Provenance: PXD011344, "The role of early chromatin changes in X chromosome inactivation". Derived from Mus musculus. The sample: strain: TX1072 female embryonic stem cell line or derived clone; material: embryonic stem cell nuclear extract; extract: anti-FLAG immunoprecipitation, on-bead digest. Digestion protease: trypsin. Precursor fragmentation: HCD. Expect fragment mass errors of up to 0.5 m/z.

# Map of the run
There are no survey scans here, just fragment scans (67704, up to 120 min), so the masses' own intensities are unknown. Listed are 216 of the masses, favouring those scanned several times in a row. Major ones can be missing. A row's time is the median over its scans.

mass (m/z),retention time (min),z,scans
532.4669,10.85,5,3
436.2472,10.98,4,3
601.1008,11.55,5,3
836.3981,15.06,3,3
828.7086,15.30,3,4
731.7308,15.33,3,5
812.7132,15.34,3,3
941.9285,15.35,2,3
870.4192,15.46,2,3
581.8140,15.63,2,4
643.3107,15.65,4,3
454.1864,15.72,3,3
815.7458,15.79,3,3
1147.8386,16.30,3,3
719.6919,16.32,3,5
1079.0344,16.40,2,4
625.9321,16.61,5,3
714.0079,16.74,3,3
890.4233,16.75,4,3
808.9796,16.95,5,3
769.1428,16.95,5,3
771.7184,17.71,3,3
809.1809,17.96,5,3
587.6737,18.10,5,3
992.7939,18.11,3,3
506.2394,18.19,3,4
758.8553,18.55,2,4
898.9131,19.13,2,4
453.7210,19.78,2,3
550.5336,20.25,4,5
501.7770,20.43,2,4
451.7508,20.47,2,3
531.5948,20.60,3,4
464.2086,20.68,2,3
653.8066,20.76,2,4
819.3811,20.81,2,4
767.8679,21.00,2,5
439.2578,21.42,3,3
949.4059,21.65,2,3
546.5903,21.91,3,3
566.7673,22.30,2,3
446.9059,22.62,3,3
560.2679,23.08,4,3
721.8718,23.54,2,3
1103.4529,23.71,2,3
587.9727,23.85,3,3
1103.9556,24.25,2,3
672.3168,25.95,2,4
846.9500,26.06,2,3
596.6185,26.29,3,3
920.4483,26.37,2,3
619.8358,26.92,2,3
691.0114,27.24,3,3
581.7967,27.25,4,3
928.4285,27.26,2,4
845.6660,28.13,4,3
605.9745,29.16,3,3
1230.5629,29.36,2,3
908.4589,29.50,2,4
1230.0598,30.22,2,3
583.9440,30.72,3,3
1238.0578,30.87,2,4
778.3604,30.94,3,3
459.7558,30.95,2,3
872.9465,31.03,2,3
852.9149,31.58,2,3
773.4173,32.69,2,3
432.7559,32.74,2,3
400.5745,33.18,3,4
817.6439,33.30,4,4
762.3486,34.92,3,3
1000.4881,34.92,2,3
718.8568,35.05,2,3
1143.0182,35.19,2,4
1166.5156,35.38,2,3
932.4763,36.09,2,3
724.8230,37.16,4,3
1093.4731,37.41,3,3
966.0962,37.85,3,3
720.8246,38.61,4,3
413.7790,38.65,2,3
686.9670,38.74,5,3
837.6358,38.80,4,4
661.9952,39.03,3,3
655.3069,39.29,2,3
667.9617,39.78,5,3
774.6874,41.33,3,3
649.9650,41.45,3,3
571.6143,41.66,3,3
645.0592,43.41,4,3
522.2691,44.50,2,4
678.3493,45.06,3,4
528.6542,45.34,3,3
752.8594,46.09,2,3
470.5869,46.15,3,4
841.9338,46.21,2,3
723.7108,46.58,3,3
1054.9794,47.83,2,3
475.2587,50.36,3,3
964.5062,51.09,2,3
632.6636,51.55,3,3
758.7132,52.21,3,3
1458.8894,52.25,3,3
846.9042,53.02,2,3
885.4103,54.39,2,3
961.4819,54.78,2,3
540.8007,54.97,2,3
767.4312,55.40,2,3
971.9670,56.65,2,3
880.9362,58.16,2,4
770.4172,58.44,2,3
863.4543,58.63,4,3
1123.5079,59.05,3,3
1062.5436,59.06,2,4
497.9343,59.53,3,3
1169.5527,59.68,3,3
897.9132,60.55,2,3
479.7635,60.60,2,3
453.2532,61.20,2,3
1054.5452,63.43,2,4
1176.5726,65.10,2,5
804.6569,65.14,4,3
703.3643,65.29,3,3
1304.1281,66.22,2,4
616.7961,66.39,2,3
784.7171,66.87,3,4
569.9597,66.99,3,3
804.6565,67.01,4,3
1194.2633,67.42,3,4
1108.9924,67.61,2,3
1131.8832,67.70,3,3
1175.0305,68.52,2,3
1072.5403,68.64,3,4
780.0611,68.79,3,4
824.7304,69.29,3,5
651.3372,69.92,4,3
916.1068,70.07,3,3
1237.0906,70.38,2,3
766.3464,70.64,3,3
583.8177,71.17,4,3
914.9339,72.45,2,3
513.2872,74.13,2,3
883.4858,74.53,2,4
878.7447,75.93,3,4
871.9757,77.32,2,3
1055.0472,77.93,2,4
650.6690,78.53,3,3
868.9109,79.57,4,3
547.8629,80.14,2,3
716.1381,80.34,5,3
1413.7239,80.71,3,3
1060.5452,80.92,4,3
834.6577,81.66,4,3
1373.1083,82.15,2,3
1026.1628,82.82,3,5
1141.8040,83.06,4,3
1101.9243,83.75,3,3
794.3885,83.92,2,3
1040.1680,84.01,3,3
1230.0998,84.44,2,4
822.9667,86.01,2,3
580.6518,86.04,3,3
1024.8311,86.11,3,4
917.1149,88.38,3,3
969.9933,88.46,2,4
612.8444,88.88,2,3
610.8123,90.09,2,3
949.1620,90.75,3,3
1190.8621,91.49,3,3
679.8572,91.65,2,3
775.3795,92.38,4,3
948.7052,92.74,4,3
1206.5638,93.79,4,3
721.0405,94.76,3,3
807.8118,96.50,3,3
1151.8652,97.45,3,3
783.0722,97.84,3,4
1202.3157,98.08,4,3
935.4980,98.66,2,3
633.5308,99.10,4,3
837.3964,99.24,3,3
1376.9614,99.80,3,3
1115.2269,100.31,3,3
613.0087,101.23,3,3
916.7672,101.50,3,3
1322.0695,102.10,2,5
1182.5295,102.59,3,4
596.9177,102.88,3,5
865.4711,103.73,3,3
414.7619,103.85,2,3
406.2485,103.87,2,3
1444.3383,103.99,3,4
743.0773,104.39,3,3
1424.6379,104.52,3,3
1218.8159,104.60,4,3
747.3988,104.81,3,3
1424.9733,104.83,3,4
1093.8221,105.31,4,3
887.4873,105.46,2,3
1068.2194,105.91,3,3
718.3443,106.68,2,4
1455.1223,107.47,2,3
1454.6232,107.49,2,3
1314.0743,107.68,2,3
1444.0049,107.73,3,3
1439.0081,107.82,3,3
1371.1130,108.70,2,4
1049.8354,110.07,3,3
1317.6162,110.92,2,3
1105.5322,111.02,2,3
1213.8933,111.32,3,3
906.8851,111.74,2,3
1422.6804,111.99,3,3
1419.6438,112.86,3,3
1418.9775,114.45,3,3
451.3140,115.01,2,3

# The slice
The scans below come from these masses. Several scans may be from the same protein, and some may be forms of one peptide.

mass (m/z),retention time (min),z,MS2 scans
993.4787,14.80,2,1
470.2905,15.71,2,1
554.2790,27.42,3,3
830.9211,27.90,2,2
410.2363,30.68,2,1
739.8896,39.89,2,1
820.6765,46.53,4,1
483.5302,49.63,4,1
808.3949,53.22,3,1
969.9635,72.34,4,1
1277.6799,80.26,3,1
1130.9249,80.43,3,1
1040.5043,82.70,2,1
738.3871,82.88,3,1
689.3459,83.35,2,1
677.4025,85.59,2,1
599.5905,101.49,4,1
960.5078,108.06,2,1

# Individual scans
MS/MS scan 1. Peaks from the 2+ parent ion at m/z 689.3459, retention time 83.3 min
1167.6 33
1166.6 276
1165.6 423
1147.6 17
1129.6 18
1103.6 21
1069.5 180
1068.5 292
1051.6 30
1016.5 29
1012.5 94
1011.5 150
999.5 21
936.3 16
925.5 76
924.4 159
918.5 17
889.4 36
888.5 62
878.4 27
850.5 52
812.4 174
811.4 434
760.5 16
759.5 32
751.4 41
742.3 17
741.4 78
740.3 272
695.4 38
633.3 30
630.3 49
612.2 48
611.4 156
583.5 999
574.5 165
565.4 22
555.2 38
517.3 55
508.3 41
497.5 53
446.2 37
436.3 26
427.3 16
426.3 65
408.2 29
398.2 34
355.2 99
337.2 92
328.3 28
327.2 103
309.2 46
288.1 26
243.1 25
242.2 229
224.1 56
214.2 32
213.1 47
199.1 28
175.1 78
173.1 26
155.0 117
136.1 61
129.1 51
Ranked matches: {"(ac)-AVPGSLAECGYIR": "high"}
From: Plakophilin-2 (Pkp2, Q9CQ73)
Assignments:
ion	m/z
y1	175.1
y2	288.1
y4	508.3
y5	611.4
y6	740.3
y7	811.4
y8	924.4
y9	1011.5
y10	1068.5
y11	1165.6
y11^2	583.5
b2	213.1
y10-NH3	1051.6
y11-H2O	1147.6
y11-H2O^2	574.5
b5-H2O	436.3
a5	426.3
imm Y	136.1
y5+i	612.2
y6+i	741.4
y7+i	812.4
y8+i	925.5
y9+i	1012.5
y10+i	1069.5
y11+i	1166.6

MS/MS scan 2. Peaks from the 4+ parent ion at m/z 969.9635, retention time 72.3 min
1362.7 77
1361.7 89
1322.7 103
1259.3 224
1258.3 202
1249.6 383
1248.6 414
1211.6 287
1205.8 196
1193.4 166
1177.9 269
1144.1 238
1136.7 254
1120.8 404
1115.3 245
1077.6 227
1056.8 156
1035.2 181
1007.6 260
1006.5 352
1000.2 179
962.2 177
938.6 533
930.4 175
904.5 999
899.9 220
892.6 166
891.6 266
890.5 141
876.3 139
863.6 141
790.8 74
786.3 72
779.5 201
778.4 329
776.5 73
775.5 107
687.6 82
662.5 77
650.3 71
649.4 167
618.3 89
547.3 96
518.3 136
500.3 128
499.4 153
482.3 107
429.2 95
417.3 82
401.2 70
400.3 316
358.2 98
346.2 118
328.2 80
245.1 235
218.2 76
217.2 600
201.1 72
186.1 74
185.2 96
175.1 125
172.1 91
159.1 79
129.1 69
Ranked matches: {"MLTTAGQAAVGSGDAHGDRSVFADAQLGNADIEMTLER picked at isotope +1": "fairly high"}
From: Plakophilin-2 (Pkp2, Q9CQ73)
Assignments:
ion	m/z
y1	175.1
y3	417.3
y5	649.4
y6	778.4
y7	891.6
y8	1006.5
y9	1077.6
y11	1248.6
y12	1361.7
y26^3	930.4
y30^3	1035.2
y34^3	1144.1
y35^3	1177.9
y36^3	1211.6
b2	245.1
b3	346.2
b26^2	1258.3
y3-NH3	400.3
b3-H2O	328.2
b4-H2O	429.2
b22-H2O^2	1056.8
a2	217.2
a6	547.3
y4 or b5	518.3
y3-NH3+i	401.2
y5+i	650.3
y6+i	779.5
y7+i	892.6
y8+i	1007.6
y11+i	1249.6
y12+i	1362.7

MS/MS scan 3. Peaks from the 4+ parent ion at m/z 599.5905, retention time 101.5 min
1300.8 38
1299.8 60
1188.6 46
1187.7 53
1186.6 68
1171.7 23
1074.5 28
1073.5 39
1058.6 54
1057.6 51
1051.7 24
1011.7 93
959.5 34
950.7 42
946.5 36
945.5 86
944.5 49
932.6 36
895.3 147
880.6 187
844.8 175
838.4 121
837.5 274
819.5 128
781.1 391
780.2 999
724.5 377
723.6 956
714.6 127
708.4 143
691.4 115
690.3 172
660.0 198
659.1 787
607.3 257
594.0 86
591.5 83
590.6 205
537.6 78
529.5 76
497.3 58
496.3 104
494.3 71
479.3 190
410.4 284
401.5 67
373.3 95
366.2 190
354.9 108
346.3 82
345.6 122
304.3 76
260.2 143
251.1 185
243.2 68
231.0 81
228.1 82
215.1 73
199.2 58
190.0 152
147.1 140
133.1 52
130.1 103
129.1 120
Ranked matches: {"IHDLQTELEGYRNIIVQLLK": "high"}
From: CDK5 regulatory subunit-associated protein 2 (Cdk5rap2, Q8K389)
Assignments:
ion	m/z
y1	147.1
y2	260.2
y3	373.3
y11^2	659.1
y12^2	723.6
y13^2	780.2
y14^2	844.8
y15^2	895.3
b2	251.1
b3	366.2
b4	479.3
b5	607.3
b5^2	304.3
b6	708.4
b6^2	354.9
b7	837.5
y1-H2O	129.1
y2-NH3	243.2
y12-H2O^2	714.6
b6-H2O	690.3
b7-H2O	819.5
b7+i	838.4

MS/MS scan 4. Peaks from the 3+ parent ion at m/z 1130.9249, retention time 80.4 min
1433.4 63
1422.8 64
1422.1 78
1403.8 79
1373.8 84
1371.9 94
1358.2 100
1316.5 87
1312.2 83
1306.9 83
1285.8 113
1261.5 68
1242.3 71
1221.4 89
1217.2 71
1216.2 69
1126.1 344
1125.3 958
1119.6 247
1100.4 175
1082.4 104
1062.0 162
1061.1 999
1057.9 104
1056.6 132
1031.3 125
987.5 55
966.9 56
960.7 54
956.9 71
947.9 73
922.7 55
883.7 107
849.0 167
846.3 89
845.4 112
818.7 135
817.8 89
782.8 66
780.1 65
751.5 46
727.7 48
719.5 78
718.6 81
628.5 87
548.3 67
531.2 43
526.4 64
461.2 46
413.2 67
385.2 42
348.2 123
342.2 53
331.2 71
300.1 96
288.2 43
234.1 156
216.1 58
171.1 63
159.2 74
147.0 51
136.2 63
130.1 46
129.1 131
Ranked matches: {"GLEILTDMSRPVQLSDRETLLN(deam)SATTSLNSK": "low", "GLEILTDMSRPVQ(deam)LSDRETLLNSATTSLNSK": "very low", "GLEILTDMSRPVQLSDRETLLNSATTSLNSK picked at isotope +1": "very low"}
From: T-complex protein 1 subunit delta (Cct4, P80315)
Assignments, assuming the first:
ion	m/z
y1	147.0
y2	234.1
y3	348.2
y4	461.2
y5	548.3
y15^2	818.7
y22^2	1216.2
y26^2	1433.4
b2	171.1
b3	300.1
b4	413.2
b5	526.4
b22^2	1242.3
b23^2	1285.8
b25^2	1371.9
b26^2	1422.1
b30^3	1082.4
y1-H2O	129.1
y2-H2O	216.1
y3-NH3	331.2
y5-NH3	531.2
y25-H2O^2	1373.8
b24-H2O^2	1312.2
a4	385.2
a8	845.4
y28^3 or y19-H2O^2	1031.3
precursor-H2O^3	1125.3

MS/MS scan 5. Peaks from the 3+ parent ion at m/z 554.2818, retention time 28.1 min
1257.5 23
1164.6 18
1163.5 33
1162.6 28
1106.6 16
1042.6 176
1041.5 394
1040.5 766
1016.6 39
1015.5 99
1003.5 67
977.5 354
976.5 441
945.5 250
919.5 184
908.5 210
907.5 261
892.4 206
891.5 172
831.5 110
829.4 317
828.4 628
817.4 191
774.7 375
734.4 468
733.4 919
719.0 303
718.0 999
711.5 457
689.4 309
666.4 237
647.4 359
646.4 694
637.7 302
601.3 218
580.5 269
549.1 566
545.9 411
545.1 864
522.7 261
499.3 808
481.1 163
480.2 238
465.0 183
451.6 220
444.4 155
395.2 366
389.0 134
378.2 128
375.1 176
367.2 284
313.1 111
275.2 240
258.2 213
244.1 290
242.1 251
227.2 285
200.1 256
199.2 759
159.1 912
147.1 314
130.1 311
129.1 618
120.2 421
Ranked matches: {"IQQEFAGPTEHIYK": "high"}
From: CDK5 regulatory subunit-associated protein 2 (Cdk5rap2, Q8K389)
Assignments:
ion	m/z
y1	147.1
y5	689.4
y7^2	444.4
y9	1015.5
y10	1162.6
y13^2	774.7
b2	242.1
b4	499.3
y1-H2O	129.1
b5 or y11^2	646.4
imm F	120.2
y9+i	1016.6

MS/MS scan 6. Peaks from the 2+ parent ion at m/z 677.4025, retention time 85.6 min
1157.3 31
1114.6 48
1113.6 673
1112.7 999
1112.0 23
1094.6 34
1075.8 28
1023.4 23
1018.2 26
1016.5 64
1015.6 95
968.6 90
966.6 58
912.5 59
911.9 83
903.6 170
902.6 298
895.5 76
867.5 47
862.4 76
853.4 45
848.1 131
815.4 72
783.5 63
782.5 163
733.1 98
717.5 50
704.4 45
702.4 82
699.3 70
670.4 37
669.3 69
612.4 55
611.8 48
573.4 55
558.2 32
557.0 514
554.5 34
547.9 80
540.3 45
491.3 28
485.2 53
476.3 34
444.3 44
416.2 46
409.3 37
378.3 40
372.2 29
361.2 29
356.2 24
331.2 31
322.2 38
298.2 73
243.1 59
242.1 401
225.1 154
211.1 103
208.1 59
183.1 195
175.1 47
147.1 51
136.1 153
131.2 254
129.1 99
Ranked matches: {"IQPLSLEELLAK": "high"}
From: Probable ATP-dependent RNA helicase DDX23 (Ddx23, D3Z0M9)
Assignments:
ion	m/z
y1	147.1
y3	331.2
y4	444.3
y5	573.4
y6	702.4
y7	815.4
y8	902.6
y9	1015.6
y10	1112.7
y10^2	557.0
b2	242.1
b9	1023.4
y1-H2O	129.1
y10-H2O	1094.6
b2-NH3	225.1
b3-NH3	322.2
y8+i	903.6
y9+i	1016.5
y10+i	1113.6

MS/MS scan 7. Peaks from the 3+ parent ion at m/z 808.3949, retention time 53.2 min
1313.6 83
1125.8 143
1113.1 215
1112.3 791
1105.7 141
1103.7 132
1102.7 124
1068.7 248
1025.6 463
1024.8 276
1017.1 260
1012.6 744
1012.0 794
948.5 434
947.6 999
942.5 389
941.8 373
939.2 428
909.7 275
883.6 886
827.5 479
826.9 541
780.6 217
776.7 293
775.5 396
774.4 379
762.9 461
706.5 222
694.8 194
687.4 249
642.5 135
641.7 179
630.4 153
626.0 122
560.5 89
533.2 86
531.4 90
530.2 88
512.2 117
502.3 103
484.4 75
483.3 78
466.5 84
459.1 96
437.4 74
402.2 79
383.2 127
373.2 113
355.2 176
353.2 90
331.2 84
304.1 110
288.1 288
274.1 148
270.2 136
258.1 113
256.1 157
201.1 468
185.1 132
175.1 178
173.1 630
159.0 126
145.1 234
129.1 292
Ranked matches: {"AESLEQLQLEYTSVREENER": "high"}
From: CDK5 regulatory subunit-associated protein 2 (Cdk5rap2, Q8K389)
Assignments:
ion	m/z
y1	175.1
y2	304.1
y4^2	274.1
y7^2	466.5
y9^2	560.5
y10^2	641.7
y11^2	706.5
y12^2	762.9
y13^2	826.9
y14^2	883.6
y15^2	947.6
y16^2	1012.0
y17^2	1068.7
y18^2	1112.3
b2	201.1
b3	288.1
b5	530.2
b9	1012.6
b16^2	939.2
b3-H2O	270.2
b4-H2O	383.2
b5-H2O	512.2
a2	173.1
a5	502.3
a6	630.4

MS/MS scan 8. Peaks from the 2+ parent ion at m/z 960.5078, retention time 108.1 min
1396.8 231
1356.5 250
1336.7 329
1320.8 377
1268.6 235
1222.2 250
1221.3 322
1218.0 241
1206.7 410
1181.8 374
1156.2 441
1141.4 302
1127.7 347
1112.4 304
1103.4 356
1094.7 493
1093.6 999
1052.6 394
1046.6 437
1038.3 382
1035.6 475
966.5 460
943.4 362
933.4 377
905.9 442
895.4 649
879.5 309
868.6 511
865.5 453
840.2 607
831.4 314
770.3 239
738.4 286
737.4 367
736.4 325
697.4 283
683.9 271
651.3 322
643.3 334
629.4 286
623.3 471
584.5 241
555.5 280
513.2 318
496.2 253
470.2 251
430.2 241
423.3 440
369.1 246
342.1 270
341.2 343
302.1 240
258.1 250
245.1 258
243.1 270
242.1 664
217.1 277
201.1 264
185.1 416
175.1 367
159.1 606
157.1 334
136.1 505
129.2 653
Ranked matches: {"AIGPFNNIDIEISLFEK": "high"}
From: Structural maintenance of chromosomes flexible hinge domain-containing protein 1 (Smchd1, Q6P5D8)
Assignments:
ion	m/z
y3	423.3
y5	623.3
y6	736.4
y7	865.5
y9	1093.6
y10	1206.7
y11	1320.8
y14^2	840.2
y15^2	868.6
b2	185.1
b3	242.1
y2-H2O	258.1
b7-NH3	697.4
a2	157.1
y9+i	1094.7

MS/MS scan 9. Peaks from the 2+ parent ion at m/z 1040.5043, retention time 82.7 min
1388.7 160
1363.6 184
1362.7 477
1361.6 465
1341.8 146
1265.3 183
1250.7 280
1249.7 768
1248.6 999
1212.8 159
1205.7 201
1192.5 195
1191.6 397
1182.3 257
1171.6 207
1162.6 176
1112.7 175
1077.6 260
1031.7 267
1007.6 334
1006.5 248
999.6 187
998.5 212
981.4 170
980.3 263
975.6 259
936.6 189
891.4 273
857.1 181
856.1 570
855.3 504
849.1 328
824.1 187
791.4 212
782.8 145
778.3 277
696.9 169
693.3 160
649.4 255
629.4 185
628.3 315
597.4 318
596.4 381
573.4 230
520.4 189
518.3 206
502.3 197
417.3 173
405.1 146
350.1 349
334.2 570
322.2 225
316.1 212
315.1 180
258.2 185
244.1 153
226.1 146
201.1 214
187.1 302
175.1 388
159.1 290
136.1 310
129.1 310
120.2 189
Ranked matches: {"SVFADAQLGNADIEMTLER": "high"}
From: Plakophilin-2 (Pkp2, Q9CQ73)
Assignments:
ion	m/z
y1	175.1
y3	417.3
y4	518.3
y5	649.4
y6	778.3
y7	891.4
y8	1006.5
y9	1077.6
y10	1191.6
y10^2	596.4
y11	1248.6
y12	1361.6
b2	187.1
b3	334.2
b4	405.1
b3-H2O	316.1
b5-H2O	502.3
b6-H2O	573.4
b12-H2O	1171.6
a2	159.1
precursor-H2O^2	1031.7
imm F	120.2
y10+i	1192.5
y11+i	1249.7
y12+i	1362.7

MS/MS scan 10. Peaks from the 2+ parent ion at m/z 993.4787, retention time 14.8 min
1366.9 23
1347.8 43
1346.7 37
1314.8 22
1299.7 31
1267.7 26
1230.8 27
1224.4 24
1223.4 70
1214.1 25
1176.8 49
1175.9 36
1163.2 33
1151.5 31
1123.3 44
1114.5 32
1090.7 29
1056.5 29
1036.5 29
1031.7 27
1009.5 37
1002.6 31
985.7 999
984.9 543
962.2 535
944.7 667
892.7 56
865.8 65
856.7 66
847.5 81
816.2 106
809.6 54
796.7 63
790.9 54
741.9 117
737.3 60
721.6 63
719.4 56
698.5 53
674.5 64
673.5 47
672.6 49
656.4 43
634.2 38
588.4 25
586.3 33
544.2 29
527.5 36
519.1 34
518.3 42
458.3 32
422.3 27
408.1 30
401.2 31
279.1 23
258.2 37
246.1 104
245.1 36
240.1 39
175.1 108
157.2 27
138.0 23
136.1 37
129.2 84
Ranked matches: no confident match

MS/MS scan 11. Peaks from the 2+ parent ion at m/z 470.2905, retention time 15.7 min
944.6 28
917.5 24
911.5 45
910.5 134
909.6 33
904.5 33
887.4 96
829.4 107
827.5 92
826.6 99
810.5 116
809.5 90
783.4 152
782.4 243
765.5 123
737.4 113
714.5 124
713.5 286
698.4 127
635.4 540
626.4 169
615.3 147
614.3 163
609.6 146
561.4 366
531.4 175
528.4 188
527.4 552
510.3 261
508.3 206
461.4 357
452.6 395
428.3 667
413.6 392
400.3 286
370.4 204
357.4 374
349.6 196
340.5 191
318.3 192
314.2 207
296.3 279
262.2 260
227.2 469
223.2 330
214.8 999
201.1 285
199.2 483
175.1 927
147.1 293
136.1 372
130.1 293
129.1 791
Ranked matches: {"SLLVSHKR": "low"}
From: Zinc finger protein 1 (Zfp1, P08042), if the peptide is right
Assignments:
ion	m/z
y1	175.1
y4	527.4
y5	626.4
y6^2	370.4
b2	201.1
b3	314.2
b7	765.5
y4-NH3	510.3
b3-H2O	296.3
precursor-H2O^2	461.4
y4+i	528.4

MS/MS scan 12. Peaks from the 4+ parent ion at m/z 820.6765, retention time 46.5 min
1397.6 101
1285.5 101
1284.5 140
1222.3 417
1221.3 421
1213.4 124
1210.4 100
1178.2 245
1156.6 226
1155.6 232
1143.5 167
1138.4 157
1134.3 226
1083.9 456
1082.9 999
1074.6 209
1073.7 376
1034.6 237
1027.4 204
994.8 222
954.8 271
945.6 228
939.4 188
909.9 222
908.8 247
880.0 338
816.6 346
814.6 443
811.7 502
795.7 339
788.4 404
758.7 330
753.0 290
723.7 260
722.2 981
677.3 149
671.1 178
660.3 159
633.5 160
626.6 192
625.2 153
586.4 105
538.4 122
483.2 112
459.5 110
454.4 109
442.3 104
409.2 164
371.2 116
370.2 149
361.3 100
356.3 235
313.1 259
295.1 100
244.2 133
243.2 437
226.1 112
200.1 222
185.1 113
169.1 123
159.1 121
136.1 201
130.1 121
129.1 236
Ranked matches: {"QAILESPVSSCPPELANHPDAQHKPGTILTK picked at isotope +1": "very low", "QAILESPVSSCPPELAN(deam)HPDAQHKPGTILTK": "very low", "QAILESPVSSCPPELANHPDAQ(deam)HKPGTILTK": "very low"}
From: Probable ATP-dependent RNA helicase DDX23 (Ddx23, D3Z0M9), if the peptide is right
Assignments, assuming the first:
ion	m/z
y3	361.3
y9	994.8
y20^2	1082.9
y20^3	722.2
y23^2	1221.3
y23^3	814.6
y25^3	880.0
y29^3	1027.4
b2	200.1
b3	313.1
b16^2	811.7
b22^2	1143.5
y1-H2O	129.1
y20-H2O^2	1073.7
b3-H2O	295.1
b4-NH3	409.2
b5-NH3	538.4
y21^2 or b22-H2O^2	1134.3

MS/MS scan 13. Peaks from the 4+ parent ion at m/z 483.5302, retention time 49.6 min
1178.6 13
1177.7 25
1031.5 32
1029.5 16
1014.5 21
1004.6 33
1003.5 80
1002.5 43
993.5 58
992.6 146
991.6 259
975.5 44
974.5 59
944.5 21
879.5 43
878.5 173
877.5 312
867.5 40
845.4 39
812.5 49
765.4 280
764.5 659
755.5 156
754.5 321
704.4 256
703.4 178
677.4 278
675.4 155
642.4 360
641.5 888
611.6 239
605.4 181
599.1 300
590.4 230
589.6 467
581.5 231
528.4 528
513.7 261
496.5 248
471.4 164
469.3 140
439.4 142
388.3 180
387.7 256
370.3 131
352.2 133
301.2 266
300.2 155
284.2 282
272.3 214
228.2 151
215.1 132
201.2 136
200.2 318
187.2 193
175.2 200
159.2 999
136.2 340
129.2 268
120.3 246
Ranked matches: {"KQITGLLWNLSSSDKLK": "high"}
From: Plakophilin-2 (Pkp2, Q9CQ73)
Assignments:
ion	m/z
y3	388.3
y5	590.4
y6	677.4
y7	764.5
y8	877.5
y8^2	439.4
y9	991.6
y9^2	496.5
y10	1177.7
y10^2	589.6
b3	370.3
b4	471.4
b5	528.4
b6	641.5
b7	754.5
y9-NH3	974.5
b3-H2O	352.2
y1-H2O or b2^2	129.2
imm W	159.2
b6+i	642.4
b7+i	755.5
y7+i	765.4
y8+i	878.5
y9-NH3+i	975.5
y9+i	992.6
y10+i	1178.6

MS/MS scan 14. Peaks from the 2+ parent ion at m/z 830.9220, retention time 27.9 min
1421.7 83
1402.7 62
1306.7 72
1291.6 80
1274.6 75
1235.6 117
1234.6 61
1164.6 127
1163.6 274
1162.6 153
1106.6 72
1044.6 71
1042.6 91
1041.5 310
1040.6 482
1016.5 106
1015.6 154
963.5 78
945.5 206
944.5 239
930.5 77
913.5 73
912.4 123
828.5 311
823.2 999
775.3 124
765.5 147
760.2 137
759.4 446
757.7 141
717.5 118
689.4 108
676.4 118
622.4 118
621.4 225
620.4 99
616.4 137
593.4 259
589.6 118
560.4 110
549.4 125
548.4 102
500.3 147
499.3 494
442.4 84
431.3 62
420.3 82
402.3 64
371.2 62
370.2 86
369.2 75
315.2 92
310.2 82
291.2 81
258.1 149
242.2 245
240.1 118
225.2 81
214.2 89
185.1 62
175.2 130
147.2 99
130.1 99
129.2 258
The same neutral mass as scan 5, in a different charge state and at about the same time. The peaks in common include that scan's b2, b4, y1, y5, y9 and y10.
Ranked matches: {"IQQEFAGPTEHIYK": "high"}
From: CDK5 regulatory subunit-associated protein 2 (Cdk5rap2, Q8K389)
Assignments:
ion	m/z
y1	147.2
y2	310.2
y4	560.4
y5	689.4
y8	944.5
y9	1015.6
y10	1162.6
y11	1291.6
b2	242.2
b3	370.2
b4	499.3
b12^2	676.4
y1-H2O	129.2
y11-NH3	1274.6
y12-NH3	1402.7
b2-NH3	225.2
a2	214.2
b4+i	500.3
y9+i	1016.5

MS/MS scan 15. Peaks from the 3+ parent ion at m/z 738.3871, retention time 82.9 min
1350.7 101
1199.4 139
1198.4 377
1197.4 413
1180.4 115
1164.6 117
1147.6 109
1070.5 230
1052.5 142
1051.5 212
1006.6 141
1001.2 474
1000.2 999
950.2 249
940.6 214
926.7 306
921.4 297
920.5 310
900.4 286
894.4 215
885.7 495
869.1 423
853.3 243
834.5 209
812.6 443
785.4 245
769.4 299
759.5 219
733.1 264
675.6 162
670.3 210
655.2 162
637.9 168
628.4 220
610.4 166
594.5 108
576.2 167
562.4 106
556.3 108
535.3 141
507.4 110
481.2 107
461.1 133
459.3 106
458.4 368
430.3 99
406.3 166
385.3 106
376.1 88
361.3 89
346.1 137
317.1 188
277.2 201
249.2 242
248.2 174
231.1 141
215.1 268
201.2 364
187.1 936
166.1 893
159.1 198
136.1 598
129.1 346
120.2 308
Ranked matches: {"TIFDLSSVGFQGSDRLELTK": "high"}
From: CDK5 regulatory subunit-associated protein 2 (Cdk5rap2, Q8K389)
Assignments:
ion	m/z
y2	248.2
y3	361.3
y6	759.5
y8^2	481.2
y12	1350.7
y14^2	769.4
y15^2	812.6
y16^2	869.1
y17^2	926.7
y18^2	1000.2
b2	215.1
b9	920.5
b13^2	670.3
y1-H2O	129.1
y2-NH3	231.1
a2	187.1
a5	562.4
imm F	120.2

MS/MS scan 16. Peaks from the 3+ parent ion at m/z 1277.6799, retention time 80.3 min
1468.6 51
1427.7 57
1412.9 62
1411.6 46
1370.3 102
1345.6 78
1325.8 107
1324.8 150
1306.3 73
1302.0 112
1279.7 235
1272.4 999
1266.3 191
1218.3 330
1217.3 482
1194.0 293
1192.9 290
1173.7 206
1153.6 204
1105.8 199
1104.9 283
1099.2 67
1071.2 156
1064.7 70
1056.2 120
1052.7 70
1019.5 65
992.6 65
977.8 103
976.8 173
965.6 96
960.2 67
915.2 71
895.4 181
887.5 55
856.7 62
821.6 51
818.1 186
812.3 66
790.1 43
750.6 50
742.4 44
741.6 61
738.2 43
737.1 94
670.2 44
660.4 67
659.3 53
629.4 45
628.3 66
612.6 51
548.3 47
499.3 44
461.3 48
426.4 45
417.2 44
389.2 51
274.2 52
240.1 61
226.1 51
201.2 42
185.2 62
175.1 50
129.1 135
Ranked matches: {"ALEKGLEILTDMSRPVQLSDRETLLNSATTSLNSK": "fairly high"}
From: T-complex protein 1 subunit delta (Cct4, P80315)
Assignments:
ion	m/z
y4	461.3
y5	548.3
y7	750.6
y8	821.6
y15^2	818.1
y24^2	1324.8
y32^3	1173.7
b2	185.2
b5	499.3
b7	741.6
b20^2	1099.2
y1-H2O	129.1

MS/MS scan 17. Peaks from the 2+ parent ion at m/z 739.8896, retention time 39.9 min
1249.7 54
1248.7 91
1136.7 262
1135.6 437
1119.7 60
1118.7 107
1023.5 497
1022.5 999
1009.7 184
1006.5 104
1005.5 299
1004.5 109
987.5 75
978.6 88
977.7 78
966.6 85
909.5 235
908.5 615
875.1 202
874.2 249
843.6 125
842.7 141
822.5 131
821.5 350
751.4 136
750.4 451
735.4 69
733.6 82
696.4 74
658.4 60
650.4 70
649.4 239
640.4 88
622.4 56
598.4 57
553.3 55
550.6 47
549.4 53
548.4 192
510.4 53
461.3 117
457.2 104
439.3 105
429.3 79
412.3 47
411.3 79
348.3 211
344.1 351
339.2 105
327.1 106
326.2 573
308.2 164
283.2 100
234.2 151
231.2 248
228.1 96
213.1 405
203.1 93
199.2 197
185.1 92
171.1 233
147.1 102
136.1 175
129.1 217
Against scan 16, the neutral mass is about 2352.25 Da lighter. The peaks in common include that scan's y4, y5, y7 and y8.
Ranked matches: {"ETLLNSATTSLNSK": "high"}
From: T-complex protein 1 subunit delta (Cct4, P80315)
Assignments:
ion	m/z
y1	147.1
y2	234.2
y3	348.3
y4	461.3
y5	548.4
y6	649.4
y7	750.4
y8	821.5
y8^2	411.3
y9	908.5
y10	1022.5
y11	1135.6
y12	1248.7
b2	231.2
b3	344.1
b4	457.2
b6	658.4
y1-H2O	129.1
y10-H2O	1004.5
y10-NH3	1005.5
y11-NH3	1118.7
b2-H2O	213.1
b3-H2O	326.2
b4-H2O	439.3
b5-H2O	553.3
b6-H2O	640.4
a2	203.1
a4	429.3
y5+i	549.4
y6+i	650.4
y7+i	751.4
y8+i	822.5
y9+i	909.5
y10-NH3+i	1006.5
y10+i	1023.5
y11-NH3+i	1119.7
y11+i	1136.7
y12+i	1249.7

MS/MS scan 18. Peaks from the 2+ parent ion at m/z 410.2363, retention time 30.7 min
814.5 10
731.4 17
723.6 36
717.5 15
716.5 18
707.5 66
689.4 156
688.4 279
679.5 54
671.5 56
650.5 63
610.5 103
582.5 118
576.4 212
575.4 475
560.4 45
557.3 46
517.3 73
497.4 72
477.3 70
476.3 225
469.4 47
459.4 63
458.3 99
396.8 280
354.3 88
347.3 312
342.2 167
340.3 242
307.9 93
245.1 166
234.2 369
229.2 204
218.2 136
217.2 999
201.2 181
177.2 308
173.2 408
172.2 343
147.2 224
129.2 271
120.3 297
Ranked matches: {"MLVELSK": "fairly high", "LMVELSK": "very low"}
From: T-complex protein 1 subunit delta (Cct4, P80315)
Assignments, assuming the first:
ion	m/z
y1	147.2
y2	234.2
y3	347.3
y4	476.3
y5	575.4
y6	688.4
b2	245.1
y1-H2O	129.2
y4-H2O	458.3
y5-H2O	557.3
y6-NH3	671.5
a2	217.2
y4+i	477.3
y5+i	576.4
y6+i	689.4

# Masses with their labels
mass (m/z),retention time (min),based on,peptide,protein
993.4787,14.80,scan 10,not assigned,-
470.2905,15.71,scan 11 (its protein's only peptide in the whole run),SLLVSHKR (only a guess),"Zfp1, if the peptide is right (rests on one peptide)"
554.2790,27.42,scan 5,IQQEFAGPTEHIYK,Cdk5rap2
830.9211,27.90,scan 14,IQQEFAGPTEHIYK,Cdk5rap2
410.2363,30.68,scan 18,MLVELSK,Cct4
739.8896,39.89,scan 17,ETLLNSATTSLNSK,Cct4
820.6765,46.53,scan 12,QAILESPVSSCPPELANHPDAQHKPGTILTK picked at isotope +1 (only a guess),"Ddx23, if the peptide is right"
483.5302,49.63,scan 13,KQITGLLWNLSSSDKLK,Pkp2
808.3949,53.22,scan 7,AESLEQLQLEYTSVREENER,Cdk5rap2
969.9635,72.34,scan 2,MLTTAGQAAVGSGDAHGDRSVFADAQLGNADIEMTLER picked at isotope +1,Pkp2
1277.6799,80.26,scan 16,ALEKGLEILTDMSRPVQLSDRETLLNSATTSLNSK,Cct4
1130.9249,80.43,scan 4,GLEILTDMSRPVQLSDRETLLN(deam)SATTSLNSK (modification uncertain),Cct4
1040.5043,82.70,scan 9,SVFADAQLGNADIEMTLER,Pkp2
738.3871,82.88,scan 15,TIFDLSSVGFQGSDRLELTK,Cdk5rap2
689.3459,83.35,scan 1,(ac)-AVPGSLAECGYIR,Pkp2
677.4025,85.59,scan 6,IQPLSLEELLAK,Ddx23
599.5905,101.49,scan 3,IHDLQTELEGYRNIIVQLLK,Cdk5rap2
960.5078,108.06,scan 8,AIGPFNNIDIEISLFEK,Smchd1

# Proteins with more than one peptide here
- Scans 1, 2, 9 and 13: 4 peptides of Plakophilin-2 (Pkp2, Q9CQ73). These scans cover residues 2-14, 276-313 and 414-430 of its 795 residues.
- Scans 3, 5, 7, 14 and 15: 4 peptides of CDK5 regulatory subunit-associated protein 2 (Cdk5rap2, Q8K389). These scans cover residues 87-100, 672-691, 1121-1140 and 1495-1514 of its 1822 residues.
- Scans 4, 16, 17 and 18: 4 peptides of T-complex protein 1 subunit delta (Cct4, P80315). These scans cover residues 90-96 and 140-174 of its 539 residues.